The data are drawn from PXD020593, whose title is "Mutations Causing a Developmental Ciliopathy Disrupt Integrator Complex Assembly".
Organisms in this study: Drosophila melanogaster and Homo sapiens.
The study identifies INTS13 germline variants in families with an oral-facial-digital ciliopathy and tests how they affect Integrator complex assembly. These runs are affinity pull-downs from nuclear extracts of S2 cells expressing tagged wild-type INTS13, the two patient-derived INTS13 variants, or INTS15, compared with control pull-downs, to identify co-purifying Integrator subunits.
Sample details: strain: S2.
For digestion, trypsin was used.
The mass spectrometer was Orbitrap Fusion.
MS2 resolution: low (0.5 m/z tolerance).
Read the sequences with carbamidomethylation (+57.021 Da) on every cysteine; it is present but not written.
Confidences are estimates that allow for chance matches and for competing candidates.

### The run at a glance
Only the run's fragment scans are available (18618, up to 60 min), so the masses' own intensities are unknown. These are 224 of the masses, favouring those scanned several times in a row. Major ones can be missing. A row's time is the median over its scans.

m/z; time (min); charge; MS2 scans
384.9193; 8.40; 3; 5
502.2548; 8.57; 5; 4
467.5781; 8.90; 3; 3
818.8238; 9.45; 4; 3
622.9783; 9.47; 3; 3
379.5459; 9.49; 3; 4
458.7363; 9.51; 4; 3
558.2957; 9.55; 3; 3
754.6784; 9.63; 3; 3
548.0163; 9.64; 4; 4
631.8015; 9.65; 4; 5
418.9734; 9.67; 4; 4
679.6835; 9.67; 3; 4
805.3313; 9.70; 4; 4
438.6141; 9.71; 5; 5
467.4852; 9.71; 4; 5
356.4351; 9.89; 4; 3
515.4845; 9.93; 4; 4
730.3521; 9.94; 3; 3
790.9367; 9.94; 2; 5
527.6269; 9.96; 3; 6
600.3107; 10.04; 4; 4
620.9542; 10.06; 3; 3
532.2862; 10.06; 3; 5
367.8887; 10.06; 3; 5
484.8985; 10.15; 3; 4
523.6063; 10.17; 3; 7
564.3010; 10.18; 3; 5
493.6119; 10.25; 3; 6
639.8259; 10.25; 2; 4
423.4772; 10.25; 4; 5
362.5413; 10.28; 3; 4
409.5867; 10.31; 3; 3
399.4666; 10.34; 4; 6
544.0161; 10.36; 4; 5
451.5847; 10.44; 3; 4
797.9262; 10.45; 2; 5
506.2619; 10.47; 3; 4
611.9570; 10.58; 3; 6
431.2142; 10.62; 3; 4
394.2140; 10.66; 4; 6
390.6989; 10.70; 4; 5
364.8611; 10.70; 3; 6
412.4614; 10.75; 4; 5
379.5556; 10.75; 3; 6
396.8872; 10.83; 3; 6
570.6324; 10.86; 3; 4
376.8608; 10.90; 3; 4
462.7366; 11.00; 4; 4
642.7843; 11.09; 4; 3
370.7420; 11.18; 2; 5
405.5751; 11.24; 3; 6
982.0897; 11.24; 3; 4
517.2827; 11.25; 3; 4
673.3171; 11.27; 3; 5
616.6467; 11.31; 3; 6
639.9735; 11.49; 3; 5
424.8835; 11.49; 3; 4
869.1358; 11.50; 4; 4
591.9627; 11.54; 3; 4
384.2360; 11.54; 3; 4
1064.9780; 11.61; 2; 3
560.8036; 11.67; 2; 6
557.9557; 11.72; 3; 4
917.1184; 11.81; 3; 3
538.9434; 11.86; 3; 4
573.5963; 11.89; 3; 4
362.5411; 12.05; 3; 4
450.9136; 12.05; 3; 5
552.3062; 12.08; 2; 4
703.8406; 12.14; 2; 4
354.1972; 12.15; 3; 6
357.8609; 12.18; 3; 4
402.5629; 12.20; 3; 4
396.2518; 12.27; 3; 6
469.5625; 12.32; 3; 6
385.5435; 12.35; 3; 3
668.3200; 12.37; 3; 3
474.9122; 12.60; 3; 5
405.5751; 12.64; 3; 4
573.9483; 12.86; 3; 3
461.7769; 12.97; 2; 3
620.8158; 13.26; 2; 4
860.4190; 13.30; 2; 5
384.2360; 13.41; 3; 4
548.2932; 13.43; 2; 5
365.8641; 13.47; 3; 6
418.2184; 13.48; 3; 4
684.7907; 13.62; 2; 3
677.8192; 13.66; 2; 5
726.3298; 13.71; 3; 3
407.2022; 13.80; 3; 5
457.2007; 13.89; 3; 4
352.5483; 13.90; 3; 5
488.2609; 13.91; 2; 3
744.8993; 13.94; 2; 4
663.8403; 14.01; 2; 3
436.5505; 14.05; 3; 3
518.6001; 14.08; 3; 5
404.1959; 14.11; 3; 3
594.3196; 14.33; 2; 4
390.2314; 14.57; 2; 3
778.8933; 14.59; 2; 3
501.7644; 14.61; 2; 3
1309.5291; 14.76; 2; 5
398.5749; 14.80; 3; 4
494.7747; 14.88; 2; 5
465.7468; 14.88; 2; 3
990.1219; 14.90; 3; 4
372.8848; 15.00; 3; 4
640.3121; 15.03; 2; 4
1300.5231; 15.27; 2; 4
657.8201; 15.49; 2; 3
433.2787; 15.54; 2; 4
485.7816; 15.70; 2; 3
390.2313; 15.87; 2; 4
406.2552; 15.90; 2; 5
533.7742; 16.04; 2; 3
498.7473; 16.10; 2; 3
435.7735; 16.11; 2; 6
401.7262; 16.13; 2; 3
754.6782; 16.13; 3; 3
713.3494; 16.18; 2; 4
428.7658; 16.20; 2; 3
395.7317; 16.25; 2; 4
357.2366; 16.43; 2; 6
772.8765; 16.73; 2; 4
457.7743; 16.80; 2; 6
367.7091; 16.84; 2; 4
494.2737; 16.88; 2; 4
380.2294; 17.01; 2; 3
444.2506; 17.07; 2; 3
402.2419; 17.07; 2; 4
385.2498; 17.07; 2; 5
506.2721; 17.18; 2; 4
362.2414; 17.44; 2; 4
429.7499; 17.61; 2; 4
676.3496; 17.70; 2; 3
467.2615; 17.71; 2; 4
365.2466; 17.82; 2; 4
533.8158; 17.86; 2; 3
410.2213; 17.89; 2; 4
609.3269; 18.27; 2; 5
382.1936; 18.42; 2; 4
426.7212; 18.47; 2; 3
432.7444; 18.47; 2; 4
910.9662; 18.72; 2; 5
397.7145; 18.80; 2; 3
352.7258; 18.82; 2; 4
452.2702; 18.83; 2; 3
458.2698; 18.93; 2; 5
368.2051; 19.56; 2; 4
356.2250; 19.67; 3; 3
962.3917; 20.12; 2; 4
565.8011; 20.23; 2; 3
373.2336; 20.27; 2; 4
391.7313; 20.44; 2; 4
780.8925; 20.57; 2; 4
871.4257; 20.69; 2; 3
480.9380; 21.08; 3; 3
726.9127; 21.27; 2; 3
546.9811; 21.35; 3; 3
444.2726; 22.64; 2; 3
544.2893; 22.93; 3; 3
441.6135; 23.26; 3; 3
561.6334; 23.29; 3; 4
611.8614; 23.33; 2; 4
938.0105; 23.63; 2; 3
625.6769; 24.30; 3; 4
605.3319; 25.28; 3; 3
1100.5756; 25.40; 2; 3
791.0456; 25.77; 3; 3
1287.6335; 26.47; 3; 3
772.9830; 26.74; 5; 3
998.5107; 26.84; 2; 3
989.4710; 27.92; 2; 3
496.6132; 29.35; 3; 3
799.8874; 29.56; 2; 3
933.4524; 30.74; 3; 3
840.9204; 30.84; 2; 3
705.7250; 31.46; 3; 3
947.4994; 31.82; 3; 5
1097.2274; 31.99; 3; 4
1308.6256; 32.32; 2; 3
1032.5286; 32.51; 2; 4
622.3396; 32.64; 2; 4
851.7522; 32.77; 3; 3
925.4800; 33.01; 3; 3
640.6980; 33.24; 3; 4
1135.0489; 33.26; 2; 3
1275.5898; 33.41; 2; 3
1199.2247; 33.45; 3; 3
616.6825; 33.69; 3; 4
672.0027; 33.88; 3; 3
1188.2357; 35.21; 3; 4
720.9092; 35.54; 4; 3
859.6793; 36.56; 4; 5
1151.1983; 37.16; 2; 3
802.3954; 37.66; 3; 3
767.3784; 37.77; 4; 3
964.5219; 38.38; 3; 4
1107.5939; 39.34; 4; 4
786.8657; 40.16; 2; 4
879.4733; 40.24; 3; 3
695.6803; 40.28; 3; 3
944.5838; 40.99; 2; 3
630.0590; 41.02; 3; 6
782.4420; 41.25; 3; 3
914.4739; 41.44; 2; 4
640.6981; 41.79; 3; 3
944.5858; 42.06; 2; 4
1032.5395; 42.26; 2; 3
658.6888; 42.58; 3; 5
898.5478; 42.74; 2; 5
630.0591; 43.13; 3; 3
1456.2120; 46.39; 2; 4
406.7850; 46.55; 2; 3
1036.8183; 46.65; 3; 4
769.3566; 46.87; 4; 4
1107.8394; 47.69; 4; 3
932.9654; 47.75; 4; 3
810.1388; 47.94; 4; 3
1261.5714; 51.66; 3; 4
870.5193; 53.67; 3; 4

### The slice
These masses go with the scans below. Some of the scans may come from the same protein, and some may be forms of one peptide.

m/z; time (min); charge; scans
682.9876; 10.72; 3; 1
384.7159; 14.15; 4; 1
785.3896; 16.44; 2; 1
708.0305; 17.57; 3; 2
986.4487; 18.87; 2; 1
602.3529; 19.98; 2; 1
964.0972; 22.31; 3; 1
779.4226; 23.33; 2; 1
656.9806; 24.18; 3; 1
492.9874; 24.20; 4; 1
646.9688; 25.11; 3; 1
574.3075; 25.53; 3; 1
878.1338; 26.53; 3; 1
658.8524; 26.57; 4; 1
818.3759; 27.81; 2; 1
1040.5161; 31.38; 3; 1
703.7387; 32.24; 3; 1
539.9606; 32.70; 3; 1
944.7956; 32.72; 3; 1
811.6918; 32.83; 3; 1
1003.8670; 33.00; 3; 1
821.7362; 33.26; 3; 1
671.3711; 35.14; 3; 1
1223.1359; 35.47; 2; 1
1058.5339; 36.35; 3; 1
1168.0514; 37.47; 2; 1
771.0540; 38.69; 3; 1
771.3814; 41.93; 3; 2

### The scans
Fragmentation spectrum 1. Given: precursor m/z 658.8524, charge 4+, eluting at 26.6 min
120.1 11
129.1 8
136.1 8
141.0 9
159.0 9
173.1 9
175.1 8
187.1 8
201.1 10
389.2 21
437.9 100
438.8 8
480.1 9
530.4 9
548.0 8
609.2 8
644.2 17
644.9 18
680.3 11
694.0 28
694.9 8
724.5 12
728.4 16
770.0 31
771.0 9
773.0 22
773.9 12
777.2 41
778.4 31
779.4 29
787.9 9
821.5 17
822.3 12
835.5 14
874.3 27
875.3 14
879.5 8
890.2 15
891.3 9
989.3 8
Candidate sequences: {"YAHLNLPLHVEVSTIAPPAEAYAR": "90%"}
Peak assignments: 136.1 -> imm. Y | 175.1 -> y1 | 389.2 -> y7++ | 437.9 -> y8++ | 480.1 -> y4 | 530.4 -> b9++ | 609.2 -> y5 | 644.2 -> b11++ | 680.3 -> y6 | 694.0 -> b12++ | 728.4 -> b13-H2O++ | 777.2 -> y7 | 787.9 -> b14++ or y15++ | 835.5 -> b15-H2O++ | 874.3 -> y8 | 875.3 -> y8 M+1

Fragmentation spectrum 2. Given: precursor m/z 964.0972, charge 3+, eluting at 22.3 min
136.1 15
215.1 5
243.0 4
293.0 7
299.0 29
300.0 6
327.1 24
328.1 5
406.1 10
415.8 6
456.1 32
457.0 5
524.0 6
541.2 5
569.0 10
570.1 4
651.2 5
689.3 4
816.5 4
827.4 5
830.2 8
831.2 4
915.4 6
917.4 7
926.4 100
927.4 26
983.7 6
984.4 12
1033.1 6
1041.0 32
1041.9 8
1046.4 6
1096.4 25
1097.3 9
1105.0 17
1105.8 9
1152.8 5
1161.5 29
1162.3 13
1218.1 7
Candidate sequences: {"YYEILQNDPTFEESDTDGRENAQR": "99%"}
Peak assignments: 136.1 -> imm. Y | 299.0 -> a2 | 327.1 -> b2 | 415.8 -> y7++ | 456.1 -> b3 | 457.0 -> b3 M+1 | 524.0 -> y9++ | 541.2 -> a4 | 569.0 -> b4 | 570.1 -> b4 M+1 | 689.3 -> y12++ | 827.4 -> y14++ | 830.2 -> y7 | 831.2 -> y7 M+1 | 917.4 -> y16-H2O++ | 926.4 -> y16++ | 1041.0 -> y18++ | 1046.4 -> y9 | 1096.4 -> y19-NH3++ or y19-H2O++ | 1105.0 -> y19++ | 1161.5 -> y10 or y20++ | 1218.1 -> y21++

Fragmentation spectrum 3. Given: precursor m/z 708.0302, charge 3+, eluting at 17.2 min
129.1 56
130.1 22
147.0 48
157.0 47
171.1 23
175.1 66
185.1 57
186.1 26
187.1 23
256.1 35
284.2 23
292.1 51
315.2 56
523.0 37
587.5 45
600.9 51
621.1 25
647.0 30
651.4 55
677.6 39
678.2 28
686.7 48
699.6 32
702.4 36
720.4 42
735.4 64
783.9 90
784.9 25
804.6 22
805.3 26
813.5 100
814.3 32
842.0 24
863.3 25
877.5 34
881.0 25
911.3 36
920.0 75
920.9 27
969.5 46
Candidate sequences: {"AALLAADAAPKDNDGGDAAVPAK": "90%"}
Peak assignments: 129.1 -> y1-H2O | 147.0 -> y1 | 256.1 -> b3 | 315.2 -> y3 | 677.6 -> y14++ | 702.4 -> parent-H2O+++ | 783.9 -> b17++ | 842.0 -> y18++ | 877.5 -> y19++

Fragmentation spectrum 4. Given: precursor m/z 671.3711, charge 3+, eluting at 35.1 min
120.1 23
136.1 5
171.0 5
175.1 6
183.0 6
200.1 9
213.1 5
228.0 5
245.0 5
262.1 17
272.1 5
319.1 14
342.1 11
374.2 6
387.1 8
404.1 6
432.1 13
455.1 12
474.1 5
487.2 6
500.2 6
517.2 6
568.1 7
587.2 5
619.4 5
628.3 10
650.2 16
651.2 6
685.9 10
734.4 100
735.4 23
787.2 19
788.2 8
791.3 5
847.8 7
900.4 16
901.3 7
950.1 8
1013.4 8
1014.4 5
Candidate sequences: {"IGFNIPDELLLHYLAQR": "99%"}
Peak assignments: 120.1 -> imm. F | 136.1 -> imm. Y | 171.0 -> b2 | 175.1 -> y1 | 374.2 -> y3 | 404.1 -> a4 | 432.1 -> b4 | 487.2 -> y4 | 500.2 -> b9++ | 517.2 -> a5 | 619.4 -> y10-H2O++ | 628.3 -> y10++ | 650.2 -> y5 | 651.2 -> y5 M+1 | 685.9 -> y11++ | 734.4 -> y12++ | 787.2 -> y6 | 788.2 -> y6 M+1 | 791.3 -> y13++ | 847.8 -> y14++ | 900.4 -> y7 | 901.3 -> y7 M+1 | 950.1 -> y16++ | 1013.4 -> y8 | 1014.4 -> y8 M+1

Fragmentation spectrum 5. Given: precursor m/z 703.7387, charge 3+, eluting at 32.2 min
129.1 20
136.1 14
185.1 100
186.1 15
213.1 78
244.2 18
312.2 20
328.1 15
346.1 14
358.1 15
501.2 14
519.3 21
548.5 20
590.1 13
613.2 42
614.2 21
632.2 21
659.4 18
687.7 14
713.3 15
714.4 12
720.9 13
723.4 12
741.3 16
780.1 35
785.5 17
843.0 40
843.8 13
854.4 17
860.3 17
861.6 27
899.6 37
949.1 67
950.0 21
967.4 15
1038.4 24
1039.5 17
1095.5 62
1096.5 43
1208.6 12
Candidate sequences: {"VIVLDETMIGPLDLVTRPK": "99%"}
Peak assignments: 129.1 -> y1-H2O | 185.1 -> a2 | 213.1 -> b2 | 244.2 -> y2 | 312.2 -> b3 | 501.2 -> y4 | 548.5 -> y10++ | 632.2 -> b12-H2O++ | 713.3 -> y6 | 720.9 -> y13++ | 785.5 -> y14++ | 843.0 -> y15++ | 899.6 -> y16++ | 949.1 -> y17++ | 1038.4 -> y9 | 1039.5 -> y9 M+1 | 1095.5 -> y10 | 1096.5 -> y10 M+1 | 1208.6 -> y11

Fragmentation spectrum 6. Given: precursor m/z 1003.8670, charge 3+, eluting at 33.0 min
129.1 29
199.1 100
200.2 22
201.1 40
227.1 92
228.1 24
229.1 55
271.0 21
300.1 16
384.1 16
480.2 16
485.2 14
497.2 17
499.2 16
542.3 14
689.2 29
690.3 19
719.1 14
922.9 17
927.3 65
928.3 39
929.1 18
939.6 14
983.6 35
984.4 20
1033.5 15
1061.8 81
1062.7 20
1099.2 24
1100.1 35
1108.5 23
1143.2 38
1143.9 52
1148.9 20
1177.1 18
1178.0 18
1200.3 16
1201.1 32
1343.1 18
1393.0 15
Candidate sequences: {"LIVGNLDYGVSNTDIKELFNDFGPIKK": "90%"}
Peak assignments: 129.1 -> y1-H2O | 199.1 -> a2 | 227.1 -> b2 | 480.2 -> b5-NH3 | 485.2 -> y4 | 497.2 -> b5 | 542.3 -> y5 | 689.2 -> y6 or y18+++ | 983.6 -> y17++ | 1033.5 -> y18++ | 1061.8 -> y19++ | 1143.2 -> y20++ | 1343.1 -> y24++

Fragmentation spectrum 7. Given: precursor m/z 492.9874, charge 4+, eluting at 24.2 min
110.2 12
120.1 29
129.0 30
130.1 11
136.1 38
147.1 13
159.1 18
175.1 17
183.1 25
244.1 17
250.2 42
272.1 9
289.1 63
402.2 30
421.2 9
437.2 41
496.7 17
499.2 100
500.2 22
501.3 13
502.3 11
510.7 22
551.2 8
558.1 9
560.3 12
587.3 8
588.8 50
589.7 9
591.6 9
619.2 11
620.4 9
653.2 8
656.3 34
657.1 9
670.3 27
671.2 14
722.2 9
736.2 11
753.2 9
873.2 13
Candidate sequences: {"KDDDVYHFVGYMPIGGR": "99%"}
Peak assignments: 120.1 -> imm. F | 136.1 -> imm. Y | 175.1 -> y1 | 244.1 -> b2 | 250.2 -> y5++ | 272.1 -> y3-NH3 | 289.1 -> y3 | 402.2 -> y4 | 437.2 -> b7++ | 499.2 -> y5 | 500.2 -> y5 M+1 | 510.7 -> b8++ | 551.2 -> b9-H2O++ | 560.3 -> b9++ | 588.8 -> b10++ | 670.3 -> b11++ | 736.2 -> b6 or b12++ | 873.2 -> b7

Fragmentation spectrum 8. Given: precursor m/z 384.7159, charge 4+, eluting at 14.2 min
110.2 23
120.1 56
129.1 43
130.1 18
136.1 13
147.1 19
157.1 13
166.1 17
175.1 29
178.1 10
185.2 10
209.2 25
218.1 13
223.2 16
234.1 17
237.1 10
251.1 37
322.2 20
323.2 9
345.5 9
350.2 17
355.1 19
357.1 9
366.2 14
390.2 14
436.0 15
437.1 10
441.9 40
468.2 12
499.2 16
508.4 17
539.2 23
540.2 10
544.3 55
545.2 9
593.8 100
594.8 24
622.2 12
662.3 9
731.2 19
Candidate sequences: {"VLHVAERPPFSQR": "99%"}
Peak assignments: 120.1 -> imm. F | 157.1 -> y1-H2O | 175.1 -> y1 | 185.2 -> a2 | 322.2 -> a3 | 350.2 -> b3 | 366.2 -> y6++ | 390.2 -> y3 | 441.9 -> y11+++ | 544.3 -> y9++ | 593.8 -> y10++ | 662.3 -> y11++ | 731.2 -> y6

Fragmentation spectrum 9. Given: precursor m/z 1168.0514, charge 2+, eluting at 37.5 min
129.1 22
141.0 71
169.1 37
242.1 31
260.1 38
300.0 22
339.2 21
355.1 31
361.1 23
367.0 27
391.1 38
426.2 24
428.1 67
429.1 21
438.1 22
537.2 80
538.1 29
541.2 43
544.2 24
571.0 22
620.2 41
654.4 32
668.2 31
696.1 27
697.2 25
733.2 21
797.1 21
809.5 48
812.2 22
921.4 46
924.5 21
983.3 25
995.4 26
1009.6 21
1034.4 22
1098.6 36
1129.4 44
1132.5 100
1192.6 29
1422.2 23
Candidate sequences: {"APPTAEELDAELDSYINDMKI": "99%"}
Peak assignments: 141.0 -> a2 | 169.1 -> b2 | 242.1 -> y2-H2O | 260.1 -> y2 | 339.2 -> a4 | 367.0 -> b4 | 391.1 -> y3 | 438.1 -> b5 | 620.2 -> y5 | 668.2 -> a7 | 696.1 -> b7 | 733.2 -> y6 | 809.5 -> b8 | 924.5 -> b9 | 983.3 -> y8 | 995.4 -> b10 | 1098.6 -> y9 | 1132.5 -> y20++

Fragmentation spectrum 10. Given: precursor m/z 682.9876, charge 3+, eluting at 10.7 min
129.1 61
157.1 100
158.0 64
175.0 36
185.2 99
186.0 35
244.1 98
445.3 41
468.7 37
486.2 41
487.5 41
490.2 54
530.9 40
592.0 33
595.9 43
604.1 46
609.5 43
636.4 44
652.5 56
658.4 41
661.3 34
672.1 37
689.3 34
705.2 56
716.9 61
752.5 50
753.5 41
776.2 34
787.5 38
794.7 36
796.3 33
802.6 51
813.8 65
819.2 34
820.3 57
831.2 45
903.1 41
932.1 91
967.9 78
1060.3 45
Candidate sequences: {"IAGGSSAAEEDGAEEKTAEPK": "99%"}
Peak assignments: 129.1 -> y1-H2O | 157.1 -> a2 | 185.2 -> b2 | 244.1 -> y2 | 652.5 -> y12++ | 716.9 -> y13++ | 802.6 -> y7 or b17++ | 831.2 -> y16++ | 932.1 -> y19++ | 967.9 -> y20++

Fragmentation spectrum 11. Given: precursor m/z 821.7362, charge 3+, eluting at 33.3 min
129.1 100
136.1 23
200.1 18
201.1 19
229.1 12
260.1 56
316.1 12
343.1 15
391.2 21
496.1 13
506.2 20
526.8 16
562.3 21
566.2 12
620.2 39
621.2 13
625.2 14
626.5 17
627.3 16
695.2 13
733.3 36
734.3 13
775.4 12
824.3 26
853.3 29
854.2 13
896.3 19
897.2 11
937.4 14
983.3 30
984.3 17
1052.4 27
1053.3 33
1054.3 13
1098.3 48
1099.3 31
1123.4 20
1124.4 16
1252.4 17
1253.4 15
Relative to scan 9, the neutral mass is about 128.10 Da heavier. The peaks in common include that scan's y2, y3, y5, y6, y8 and y9. Shifted by that mass: scan 9's b5 to 566.2 (b6 here), b7 to 824.3 (b8 here), b8 to 937.4 (b9 here), b9 to 1052.4 (b10 here), b10 to 1123.4 (b11 here).
Candidate sequences: {"KAPPTAEELDAELDSYINDMKI": "99%"}
Peak assignments: 136.1 -> imm. Y | 200.1 -> b2 | 260.1 -> y2 | 391.2 -> y3 | 506.2 -> y4 | 526.8 -> b10++ | 562.3 -> b11++ | 566.2 -> b6 | 620.2 -> y5 | 621.2 -> y5 M+1 | 626.5 -> b12++ | 695.2 -> b7 | 733.3 -> y6 | 734.3 -> y6 M+1 | 775.4 -> b15-H2O++ | 824.3 -> b8 | 896.3 -> y7 | 897.2 -> y7 M+1 | 937.4 -> b9 | 983.3 -> y8 | 984.3 -> y8 M+1 | 1052.4 -> b10 | 1098.3 -> y9 | 1099.3 -> y9 M+1 | 1123.4 -> b11 | 1124.4 -> b11 M+1 | 1252.4 -> b12 | 1253.4 -> b12 M+1

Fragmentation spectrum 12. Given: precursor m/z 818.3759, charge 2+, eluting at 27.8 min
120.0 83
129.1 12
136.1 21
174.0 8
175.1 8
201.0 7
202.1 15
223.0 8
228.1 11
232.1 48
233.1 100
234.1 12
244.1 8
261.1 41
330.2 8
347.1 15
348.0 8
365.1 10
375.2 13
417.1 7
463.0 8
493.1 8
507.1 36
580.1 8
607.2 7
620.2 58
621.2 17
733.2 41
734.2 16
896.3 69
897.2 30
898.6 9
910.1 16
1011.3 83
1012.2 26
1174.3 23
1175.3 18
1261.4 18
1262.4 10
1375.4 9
Candidate sequences: {"FLNSYDYLLCDGR": "99%"}
Peak assignments: 136.1 -> imm. Y | 175.1 -> y1 | 232.1 -> y2 | 233.1 -> a2 | 244.1 -> b2-NH3 | 261.1 -> b2 | 347.1 -> y3 or a3 | 375.2 -> b3 | 507.1 -> y4 | 607.2 -> b5-H2O | 620.2 -> y5 | 621.2 -> y5 M+1 | 733.2 -> y6 | 734.2 -> y6 M+1 | 896.3 -> y7 | 897.2 -> y7 M+1 | 1011.3 -> y8 | 1012.2 -> y8 M+1 | 1174.3 -> y9 | 1175.3 -> y9 M+1 | 1261.4 -> y10 | 1262.4 -> y10 M+1 | 1375.4 -> y11

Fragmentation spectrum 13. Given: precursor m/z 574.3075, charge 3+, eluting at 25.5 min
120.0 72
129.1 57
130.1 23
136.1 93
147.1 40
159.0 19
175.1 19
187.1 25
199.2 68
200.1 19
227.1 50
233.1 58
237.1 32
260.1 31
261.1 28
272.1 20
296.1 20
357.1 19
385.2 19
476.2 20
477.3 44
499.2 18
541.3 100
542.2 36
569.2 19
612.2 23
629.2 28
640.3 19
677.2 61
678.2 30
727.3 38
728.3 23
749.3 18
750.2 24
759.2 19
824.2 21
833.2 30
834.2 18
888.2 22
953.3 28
Candidate sequences: {"LIVGNLDYGVSNTDIK": "99%"}
Peak assignments: 136.1 -> imm. Y | 147.1 -> y1 | 199.2 -> a2 | 227.1 -> b2 | 260.1 -> y2 | 357.1 -> y3-H2O | 476.2 -> y4 | 499.2 -> y9++ | 677.2 -> y6 | 678.2 -> y6 M+1 | 759.2 -> y7-NH3 | 833.2 -> y8 | 834.2 -> y8 M+1

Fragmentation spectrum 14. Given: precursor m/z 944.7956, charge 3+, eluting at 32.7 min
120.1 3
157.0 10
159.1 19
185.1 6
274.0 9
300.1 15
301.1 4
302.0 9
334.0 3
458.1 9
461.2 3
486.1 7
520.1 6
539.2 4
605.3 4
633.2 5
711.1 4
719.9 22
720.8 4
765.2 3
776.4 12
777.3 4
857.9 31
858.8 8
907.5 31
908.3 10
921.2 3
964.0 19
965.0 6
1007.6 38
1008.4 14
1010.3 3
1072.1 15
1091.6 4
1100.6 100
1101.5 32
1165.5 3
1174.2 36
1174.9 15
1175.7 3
Candidate sequences: {"ALDWFGESLVYLPQYERPEYNSR": "99%"}
Peak assignments: 120.1 -> imm. F | 157.0 -> a2 or y1-H2O | 159.1 -> imm. W | 185.1 -> b2 | 300.1 -> b3 | 458.1 -> a4 | 461.2 -> y7++ | 486.1 -> b4 | 539.2 -> y4 | 633.2 -> b5 | 719.9 -> y11++ | 765.2 -> y6 | 776.4 -> y12++ | 857.9 -> y13++ | 907.5 -> y14++ | 964.0 -> y15++ | 1007.6 -> y16++ | 1072.1 -> y17++ | 1091.6 -> y18-H2O++ | 1100.6 -> y18++ | 1174.2 -> y19++

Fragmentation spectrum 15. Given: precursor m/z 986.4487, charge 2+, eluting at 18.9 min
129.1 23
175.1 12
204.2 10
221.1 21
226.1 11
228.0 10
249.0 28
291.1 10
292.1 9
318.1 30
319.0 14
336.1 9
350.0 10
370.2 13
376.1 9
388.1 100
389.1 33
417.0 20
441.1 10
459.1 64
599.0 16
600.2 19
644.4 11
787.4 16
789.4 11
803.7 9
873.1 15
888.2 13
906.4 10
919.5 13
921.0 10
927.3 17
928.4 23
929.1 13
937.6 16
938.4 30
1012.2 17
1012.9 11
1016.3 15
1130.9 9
Candidate sequences: {"TFSVYEDNNDTQVAPSGK": "99%"}
Peak assignments: 129.1 -> y1-H2O | 204.2 -> y2 | 221.1 -> a2 | 249.0 -> b2 | 291.1 -> y3 | 318.1 -> b3-H2O | 336.1 -> b3 | 370.2 -> y4-H2O | 388.1 -> y4 | 389.1 -> y4 M+1 | 417.0 -> b4-H2O | 441.1 -> y5-H2O | 459.1 -> y5 | 787.4 -> y8 | 928.4 -> a8 | 938.4 -> b8-H2O | 1016.3 -> y10

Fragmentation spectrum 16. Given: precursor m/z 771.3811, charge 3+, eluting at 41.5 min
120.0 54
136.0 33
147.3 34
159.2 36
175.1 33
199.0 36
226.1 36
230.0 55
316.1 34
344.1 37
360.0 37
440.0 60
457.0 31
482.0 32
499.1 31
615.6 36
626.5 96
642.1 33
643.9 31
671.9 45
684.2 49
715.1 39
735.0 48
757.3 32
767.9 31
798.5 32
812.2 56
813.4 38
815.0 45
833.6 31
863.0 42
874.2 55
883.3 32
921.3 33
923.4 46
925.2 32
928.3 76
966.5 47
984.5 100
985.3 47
Candidate sequences: {"N[Deamidated]NNIIDMVQDAVTAALSHTGAR": "55%", "NN[Deamidated]NIIDMVQDAVTAALSHTGAR": "35%"}
Peak assignments (best match): 175.1 -> y1 | 230.0 -> b2 | 316.1 -> a3 | 344.1 -> b3 | 457.0 -> b4 | 615.6 -> b11++ | 812.2 -> y8 | 883.3 -> y9 | 928.3 -> y18++ | 984.5 -> y10 | 985.3 -> y10 M+1

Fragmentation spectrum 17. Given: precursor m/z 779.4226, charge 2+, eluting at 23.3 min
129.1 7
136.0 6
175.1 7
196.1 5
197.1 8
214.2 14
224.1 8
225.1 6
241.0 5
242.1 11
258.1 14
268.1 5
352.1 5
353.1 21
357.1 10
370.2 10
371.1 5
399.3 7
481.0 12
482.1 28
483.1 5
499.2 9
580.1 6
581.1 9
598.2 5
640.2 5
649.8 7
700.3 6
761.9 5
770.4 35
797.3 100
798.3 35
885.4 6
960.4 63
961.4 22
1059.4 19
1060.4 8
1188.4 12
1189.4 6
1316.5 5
Candidate sequences: {"QLQEVYPGGLANIR": "99%"}
Peak assignments: 136.0 -> imm. Y | 175.1 -> y1 | 214.2 -> a2 | 224.1 -> b2-H2O | 242.1 -> b2 | 352.1 -> b3-H2O | 353.1 -> b3-NH3 | 370.2 -> b3 | 399.3 -> y8++ | 481.0 -> b4-H2O or y9++ | 482.1 -> b4-NH3 | 483.1 -> b4-NH3 M+1 | 499.2 -> b4 | 580.1 -> b5-H2O | 581.1 -> b5-NH3 | 598.2 -> b5 | 649.8 -> y12-H2O++ | 700.3 -> y7 | 770.4 -> parent-H2O++ | 797.3 -> y8 | 798.3 -> y8 M+1 | 960.4 -> y9 | 961.4 -> y9 M+1 | 1059.4 -> y10 | 1060.4 -> y10 M+1 | 1188.4 -> y11 | 1189.4 -> y11 M+1 | 1316.5 -> y12

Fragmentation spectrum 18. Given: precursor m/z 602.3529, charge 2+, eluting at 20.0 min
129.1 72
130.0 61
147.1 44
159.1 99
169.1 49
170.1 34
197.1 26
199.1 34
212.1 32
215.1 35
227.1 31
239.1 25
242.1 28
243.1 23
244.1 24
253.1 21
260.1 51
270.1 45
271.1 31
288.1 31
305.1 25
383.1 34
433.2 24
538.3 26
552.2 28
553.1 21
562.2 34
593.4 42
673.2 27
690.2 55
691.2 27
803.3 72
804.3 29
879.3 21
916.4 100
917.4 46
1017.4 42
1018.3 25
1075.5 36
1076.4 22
Candidate sequences: {"KPVELTFELK": "90%"}
Peak assignments: 129.1 -> y1-H2O | 147.1 -> y1 | 242.1 -> y2-H2O | 260.1 -> y2 | 538.3 -> y9++ | 593.4 -> parent-H2O++ | 879.3 -> y7 | 1075.5 -> y9 | 1076.4 -> y9 M+1

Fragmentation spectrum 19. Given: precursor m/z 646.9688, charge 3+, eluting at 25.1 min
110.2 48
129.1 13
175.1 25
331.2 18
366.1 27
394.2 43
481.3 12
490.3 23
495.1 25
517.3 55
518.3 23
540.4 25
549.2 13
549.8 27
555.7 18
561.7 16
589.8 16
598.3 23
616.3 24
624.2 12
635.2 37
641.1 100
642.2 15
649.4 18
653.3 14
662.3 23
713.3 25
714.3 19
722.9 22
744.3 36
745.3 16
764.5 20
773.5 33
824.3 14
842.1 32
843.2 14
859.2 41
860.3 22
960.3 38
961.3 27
Candidate sequences: no peptide assigned

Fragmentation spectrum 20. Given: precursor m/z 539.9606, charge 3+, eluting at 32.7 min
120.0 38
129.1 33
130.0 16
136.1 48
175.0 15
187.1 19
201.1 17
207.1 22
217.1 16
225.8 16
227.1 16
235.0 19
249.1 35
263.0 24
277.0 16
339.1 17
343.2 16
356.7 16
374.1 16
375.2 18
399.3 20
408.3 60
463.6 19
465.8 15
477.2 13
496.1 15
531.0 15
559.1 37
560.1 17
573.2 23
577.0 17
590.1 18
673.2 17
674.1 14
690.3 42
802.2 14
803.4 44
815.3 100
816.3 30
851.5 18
Candidate sequences: {"SFVENLLPQLMAQK": "99%"}
Peak assignments: 120.0 -> imm. F | 129.1 -> y1-H2O | 207.1 -> a2 | 235.0 -> b2 | 408.3 -> y7++ | 477.2 -> y4 | 559.1 -> b5-H2O | 573.2 -> y5-NH3 | 577.0 -> b5 | 590.1 -> y5 | 673.2 -> b6-NH3 | 690.3 -> b6 | 803.4 -> b7 | 815.3 -> y7 | 816.3 -> y7 M+1

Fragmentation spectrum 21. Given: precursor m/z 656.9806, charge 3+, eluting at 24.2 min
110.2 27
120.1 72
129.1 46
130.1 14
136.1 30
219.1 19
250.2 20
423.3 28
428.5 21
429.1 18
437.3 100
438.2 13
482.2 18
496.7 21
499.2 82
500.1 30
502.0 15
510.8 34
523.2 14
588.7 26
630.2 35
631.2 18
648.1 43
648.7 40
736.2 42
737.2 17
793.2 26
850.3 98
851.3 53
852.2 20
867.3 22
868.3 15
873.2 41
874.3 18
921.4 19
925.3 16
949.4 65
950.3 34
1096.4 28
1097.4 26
Same neutral mass as scan 7, in a different charge state and at about the same time. The peaks in common include that scan's b7, b7++, b8++, b10++, y5 and y5++.
Candidate sequences: {"KDDDVYHFVGYMPIGGR": "99%"}
Peak assignments: 120.1 -> imm. F | 136.1 -> imm. Y | 250.2 -> y5++ | 437.3 -> b7++ | 482.2 -> y5-NH3 | 499.2 -> y5 | 500.1 -> y5 M+1 | 510.8 -> b8++ | 523.2 -> b13+++ | 588.7 -> b10++ | 630.2 -> y6 | 631.2 -> y6 M+1 | 736.2 -> b6 | 737.2 -> b6 M+1 | 793.2 -> y7 | 850.3 -> y8 | 851.3 -> y8 M+1 | 873.2 -> b7 | 874.3 -> b7 M+1 | 921.4 -> y16++ | 949.4 -> y9 | 950.3 -> y9 M+1 | 1096.4 -> y10

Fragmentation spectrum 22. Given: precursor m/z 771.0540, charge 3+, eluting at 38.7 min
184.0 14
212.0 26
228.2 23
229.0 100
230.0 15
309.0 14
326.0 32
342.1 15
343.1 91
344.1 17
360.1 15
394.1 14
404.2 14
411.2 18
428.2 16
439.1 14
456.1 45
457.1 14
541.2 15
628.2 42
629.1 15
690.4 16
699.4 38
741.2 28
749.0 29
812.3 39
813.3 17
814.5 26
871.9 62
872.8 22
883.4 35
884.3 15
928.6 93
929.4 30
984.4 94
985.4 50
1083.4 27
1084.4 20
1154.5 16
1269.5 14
Candidate sequences: {"NNNIIDMVQDAVTAALSHTGAR": "99%"}
Peak assignments: 212.0 -> b2-NH3 | 229.0 -> b2 | 326.0 -> b3-NH3 | 343.1 -> b3 | 404.2 -> y4 | 428.2 -> a4 | 439.1 -> b4-NH3 | 456.1 -> b4 | 457.1 -> b4 M+1 | 541.2 -> y5 | 628.2 -> y6 | 629.1 -> y6 M+1 | 690.4 -> y14-H2O++ | 699.4 -> y14++ | 741.2 -> y7 | 749.0 -> y15++ | 812.3 -> y8 | 813.3 -> y8 M+1 | 814.5 -> y16++ | 871.9 -> y17++ | 883.4 -> y9 | 884.3 -> y9 M+1 | 928.6 -> y18++ | 984.4 -> y10 | 985.4 -> y10 M+1 | 1083.4 -> y11 | 1084.4 -> y11 M+1 | 1154.5 -> y12 | 1269.5 -> y13

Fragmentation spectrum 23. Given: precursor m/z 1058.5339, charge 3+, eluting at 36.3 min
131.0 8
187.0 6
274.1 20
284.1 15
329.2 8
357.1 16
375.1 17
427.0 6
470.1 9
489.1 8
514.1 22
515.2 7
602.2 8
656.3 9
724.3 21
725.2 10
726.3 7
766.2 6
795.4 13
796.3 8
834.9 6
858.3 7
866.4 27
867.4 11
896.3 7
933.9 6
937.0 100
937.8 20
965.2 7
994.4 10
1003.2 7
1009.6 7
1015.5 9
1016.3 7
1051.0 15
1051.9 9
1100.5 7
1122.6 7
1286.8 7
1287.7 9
Candidate sequences: {"LCTLNPSSTVAYFFEVVNQHAAPIPQGGR": "90%"}
Peak assignments: 274.1 -> b2 | 357.1 -> b3-H2O | 375.1 -> b3 | 470.1 -> b4-H2O | 514.1 -> y5 | 515.2 -> y5 M+1 | 602.2 -> b5 | 724.3 -> y7 | 725.2 -> y7 M+1 | 795.4 -> y8 | 796.3 -> y8 M+1 | 858.3 -> y24+++ | 866.4 -> y9 | 867.4 -> y9 M+1 | 896.3 -> y25+++ | 965.2 -> b17++ | 1015.5 -> y18++ | 1051.0 -> y19++ | 1100.5 -> y20++ | 1286.8 -> y24++

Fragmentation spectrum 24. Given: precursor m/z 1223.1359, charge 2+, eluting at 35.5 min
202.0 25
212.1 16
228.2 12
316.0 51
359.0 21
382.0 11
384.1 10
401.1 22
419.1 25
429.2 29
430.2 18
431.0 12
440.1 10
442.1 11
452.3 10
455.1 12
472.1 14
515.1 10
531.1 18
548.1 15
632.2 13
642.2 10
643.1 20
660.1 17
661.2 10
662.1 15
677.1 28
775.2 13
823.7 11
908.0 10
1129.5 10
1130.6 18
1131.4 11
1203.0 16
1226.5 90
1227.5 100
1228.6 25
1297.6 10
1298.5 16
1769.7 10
Candidate sequences: {"SNNIFTPNFLAPPSGIINEPFR": "99%"}
Peak assignments: 202.0 -> b2 | 316.0 -> b3 | 401.1 -> a4 or y3-H2O | 419.1 -> y3 | 429.2 -> b4 | 531.1 -> y4-NH3 | 548.1 -> y4 | 660.1 -> b6-NH3 | 662.1 -> y5 | 677.1 -> b6 | 775.2 -> y6 | 1129.5 -> y10 | 1130.6 -> b10-H2O | 1226.5 -> y11 | 1297.6 -> y12 | 1298.5 -> b12-H2O

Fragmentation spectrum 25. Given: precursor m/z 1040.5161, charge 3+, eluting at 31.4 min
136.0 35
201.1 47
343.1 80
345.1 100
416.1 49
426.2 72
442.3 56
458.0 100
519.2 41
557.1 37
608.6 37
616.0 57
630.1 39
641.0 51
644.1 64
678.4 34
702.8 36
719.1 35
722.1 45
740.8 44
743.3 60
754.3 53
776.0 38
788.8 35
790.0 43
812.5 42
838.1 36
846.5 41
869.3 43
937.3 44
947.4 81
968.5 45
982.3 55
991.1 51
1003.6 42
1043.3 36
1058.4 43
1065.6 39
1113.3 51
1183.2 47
Candidate sequences: {"VSEAFHYLSHAQHAISDLMLDLSQPGPR": "90%"}
Peak assignments: 136.0 -> imm. Y | 426.2 -> y4 | 641.0 -> y6 | 754.3 -> y7 | 790.0 -> b14++ | 846.5 -> b15++ | 869.3 -> y8 | 947.4 -> b17++ or b8 | 982.3 -> y9 | 1003.6 -> b18++ | 1043.3 -> y19++ | 1113.3 -> y10

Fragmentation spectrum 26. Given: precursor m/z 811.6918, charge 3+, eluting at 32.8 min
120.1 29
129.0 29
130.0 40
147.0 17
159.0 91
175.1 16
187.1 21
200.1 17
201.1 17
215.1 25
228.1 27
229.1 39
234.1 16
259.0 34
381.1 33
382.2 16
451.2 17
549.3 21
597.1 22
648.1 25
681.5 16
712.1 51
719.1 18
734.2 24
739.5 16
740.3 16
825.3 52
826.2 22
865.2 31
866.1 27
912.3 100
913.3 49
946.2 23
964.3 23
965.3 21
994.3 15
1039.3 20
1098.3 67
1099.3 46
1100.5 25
Candidate sequences: {"EFGCDGAQVEEIWSLDSESFK": "99%"}
Peak assignments: 120.1 -> imm. F | 129.0 -> y1-H2O | 147.0 -> y1 | 159.0 -> imm. W | 259.0 -> b2-H2O | 381.1 -> y3 | 597.1 -> y5 | 648.1 -> b6-H2O | 712.1 -> y6 | 719.1 -> b7-H2O | 825.3 -> y7 | 826.2 -> y7 M+1 | 865.2 -> b8 | 912.3 -> y8 | 913.3 -> y8 M+1 | 946.2 -> b9-H2O | 964.3 -> b9 | 1098.3 -> y9 | 1099.3 -> y9 M+1

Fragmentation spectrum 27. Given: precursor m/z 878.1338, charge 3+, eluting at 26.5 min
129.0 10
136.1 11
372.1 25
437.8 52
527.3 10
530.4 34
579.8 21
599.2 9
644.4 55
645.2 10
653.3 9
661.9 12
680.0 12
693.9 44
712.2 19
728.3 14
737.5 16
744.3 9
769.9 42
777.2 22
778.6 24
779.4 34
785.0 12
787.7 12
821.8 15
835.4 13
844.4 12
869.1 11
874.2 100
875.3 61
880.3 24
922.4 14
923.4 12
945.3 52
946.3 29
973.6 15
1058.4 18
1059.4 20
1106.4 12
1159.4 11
Same neutral mass as scan 1, in a different charge state and at about the same time. Shared peaks include scan 1's b9++, b11++, b12++, y6, y7, y8 and y8++.
Candidate sequences: {"YAHLNLPLHVEVSTIAPPAEAYAR": "99%"}
Peak assignments: 136.1 -> imm. Y | 372.1 -> b3 | 437.8 -> y8++ | 530.4 -> b9++ | 579.8 -> b10++ | 599.2 -> b5 | 644.4 -> b11++ | 680.0 -> y6 | 693.9 -> b12++ | 712.2 -> b6 | 728.3 -> b13-H2O++ | 737.5 -> b13++ | 777.2 -> y7 | 787.7 -> y15++ or b14++ | 835.4 -> b15-H2O++ | 844.4 -> b15++ | 874.2 -> y8 | 875.3 -> y8 M+1 | 880.3 -> b16++ | 922.4 -> b8 | 945.3 -> y9 | 946.3 -> y9 M+1 | 1058.4 -> y10 | 1059.4 -> b9 | 1159.4 -> y11

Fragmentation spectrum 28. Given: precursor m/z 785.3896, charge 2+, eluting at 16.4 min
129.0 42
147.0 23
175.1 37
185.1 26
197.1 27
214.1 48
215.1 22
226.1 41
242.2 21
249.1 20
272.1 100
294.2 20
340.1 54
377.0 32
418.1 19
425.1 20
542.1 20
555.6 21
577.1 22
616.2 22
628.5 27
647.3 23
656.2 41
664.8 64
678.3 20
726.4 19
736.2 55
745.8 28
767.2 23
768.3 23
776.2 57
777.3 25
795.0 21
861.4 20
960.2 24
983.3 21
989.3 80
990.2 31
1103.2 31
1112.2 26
Candidate sequences: {"QLPQNPVDCNSVAK": "98%"}
Peak assignments: 129.0 -> y1-H2O | 147.0 -> y1 | 214.1 -> a2 | 242.2 -> b2 | 616.2 -> y11++ | 664.8 -> y12++ | 678.3 -> b6 or y6 | 776.2 -> parent-H2O++ | 989.3 -> y9 | 990.2 -> y9 M+1 | 1103.2 -> y10

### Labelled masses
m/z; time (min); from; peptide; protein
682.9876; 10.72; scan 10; IAGGSSAAEEDGAEEKTAEPK; Nup50
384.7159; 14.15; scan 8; VLHVAERPPFSQR; clone 2.45
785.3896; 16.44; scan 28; QLPQNPVDCNSVAK; GH03217p (Q95U65)
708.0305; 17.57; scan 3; AALLAADAAPKDNDGGDAAVPAK; CG13096
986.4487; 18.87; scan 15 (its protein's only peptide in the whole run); TFSVYEDNNDTQVAPSGK; CycA (rests on one peptide)
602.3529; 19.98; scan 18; KPVELTFELK; CG13096
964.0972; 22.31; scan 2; YYEILQNDPTFEESDTDGRENAQR; clone 2.45
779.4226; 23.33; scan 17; QLQEVYPGGLANIR; CG13096
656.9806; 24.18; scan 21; KDDDVYHFVGYMPIGGR; Uch-L5
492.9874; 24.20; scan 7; KDDDVYHFVGYMPIGGR; Uch-L5
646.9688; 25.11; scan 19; unlabelled; -
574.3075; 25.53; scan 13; LIVGNLDYGVSNTDIK; Ref1
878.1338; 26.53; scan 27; YAHLNLPLHVEVSTIAPPAEAYAR; qkr58E-2
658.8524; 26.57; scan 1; YAHLNLPLHVEVSTIAPPAEAYAR; qkr58E-2
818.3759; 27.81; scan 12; FLNSYDYLLCDGR; CG13096
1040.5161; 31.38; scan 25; VSEAFHYLSHAQHAISDLMLDLSQPGPR; clone 2.45
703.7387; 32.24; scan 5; VIVLDETMIGPLDLVTRPK; car
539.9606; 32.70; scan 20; SFVENLLPQLMAQK; car
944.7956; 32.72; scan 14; ALDWFGESLVYLPQYERPEYNSR; clone 2.45
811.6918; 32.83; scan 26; EFGCDGAQVEEIWSLDSESFK; Uch-L5
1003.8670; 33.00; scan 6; LIVGNLDYGVSNTDIKELFNDFGPIKK; Ref1
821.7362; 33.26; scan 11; KAPPTAEELDAELDSYINDMKI; Ref1
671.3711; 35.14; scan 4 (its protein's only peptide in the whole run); IGFNIPDELLLHYLAQR; AT01075p (Q9W081) (rests on one peptide)
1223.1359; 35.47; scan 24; SNNIFTPNFLAPPSGIINEPFR; clone 2.45
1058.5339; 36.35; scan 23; LCTLNPSSTVAYFFEVVNQHAAPIPQGGR; Sec23
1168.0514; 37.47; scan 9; APPTAEELDAELDSYINDMKI; Ref1
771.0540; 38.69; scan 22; NNNIIDMVQDAVTAALSHTGAR; clone 2.45
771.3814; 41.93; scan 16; N[Deamidated]NNIIDMVQDAVTAALSHTGAR (site uncertain); clone 2.45

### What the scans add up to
- Scans 2, 8, 14, 16, 22, 24 and 25: 6 peptides of Large proline-rich protein BAG6 (clone 2.45, B7Z0D3). These scans cover residues 67-79, 207-228, 371-394, 399-426, 443-464 and 1012-1034 of its 1346 residues.
- Scans 3, 12, 17 and 18: 4 peptides of Ribosomal L1 domain-containing protein CG13096 (CG13096, Q9VLK2). These scans cover residues 249-258, 391-403, 481-494 and 573-595 of its 681 residues.
- Scans 5 and 20: 2 peptides of Vacuolar protein sorting-associated protein 33A (car, Q9Y1I2). These scans cover residues 37-55 and 349-362 of its 617 residues.
- Scans 6, 9, 11 and 13: 4 peptides of LD24793p (Ref1, Q9V3E7). These scans cover residues 111-137 and 245-266 of its 266 residues.
- Scans 7, 21 and 26: 2 peptides of Ubiquitin carboxyl-terminal hydrolase (Uch-L5, Q9XZ61). These scans cover residues 24-44 and 156-172 of its 324 residues.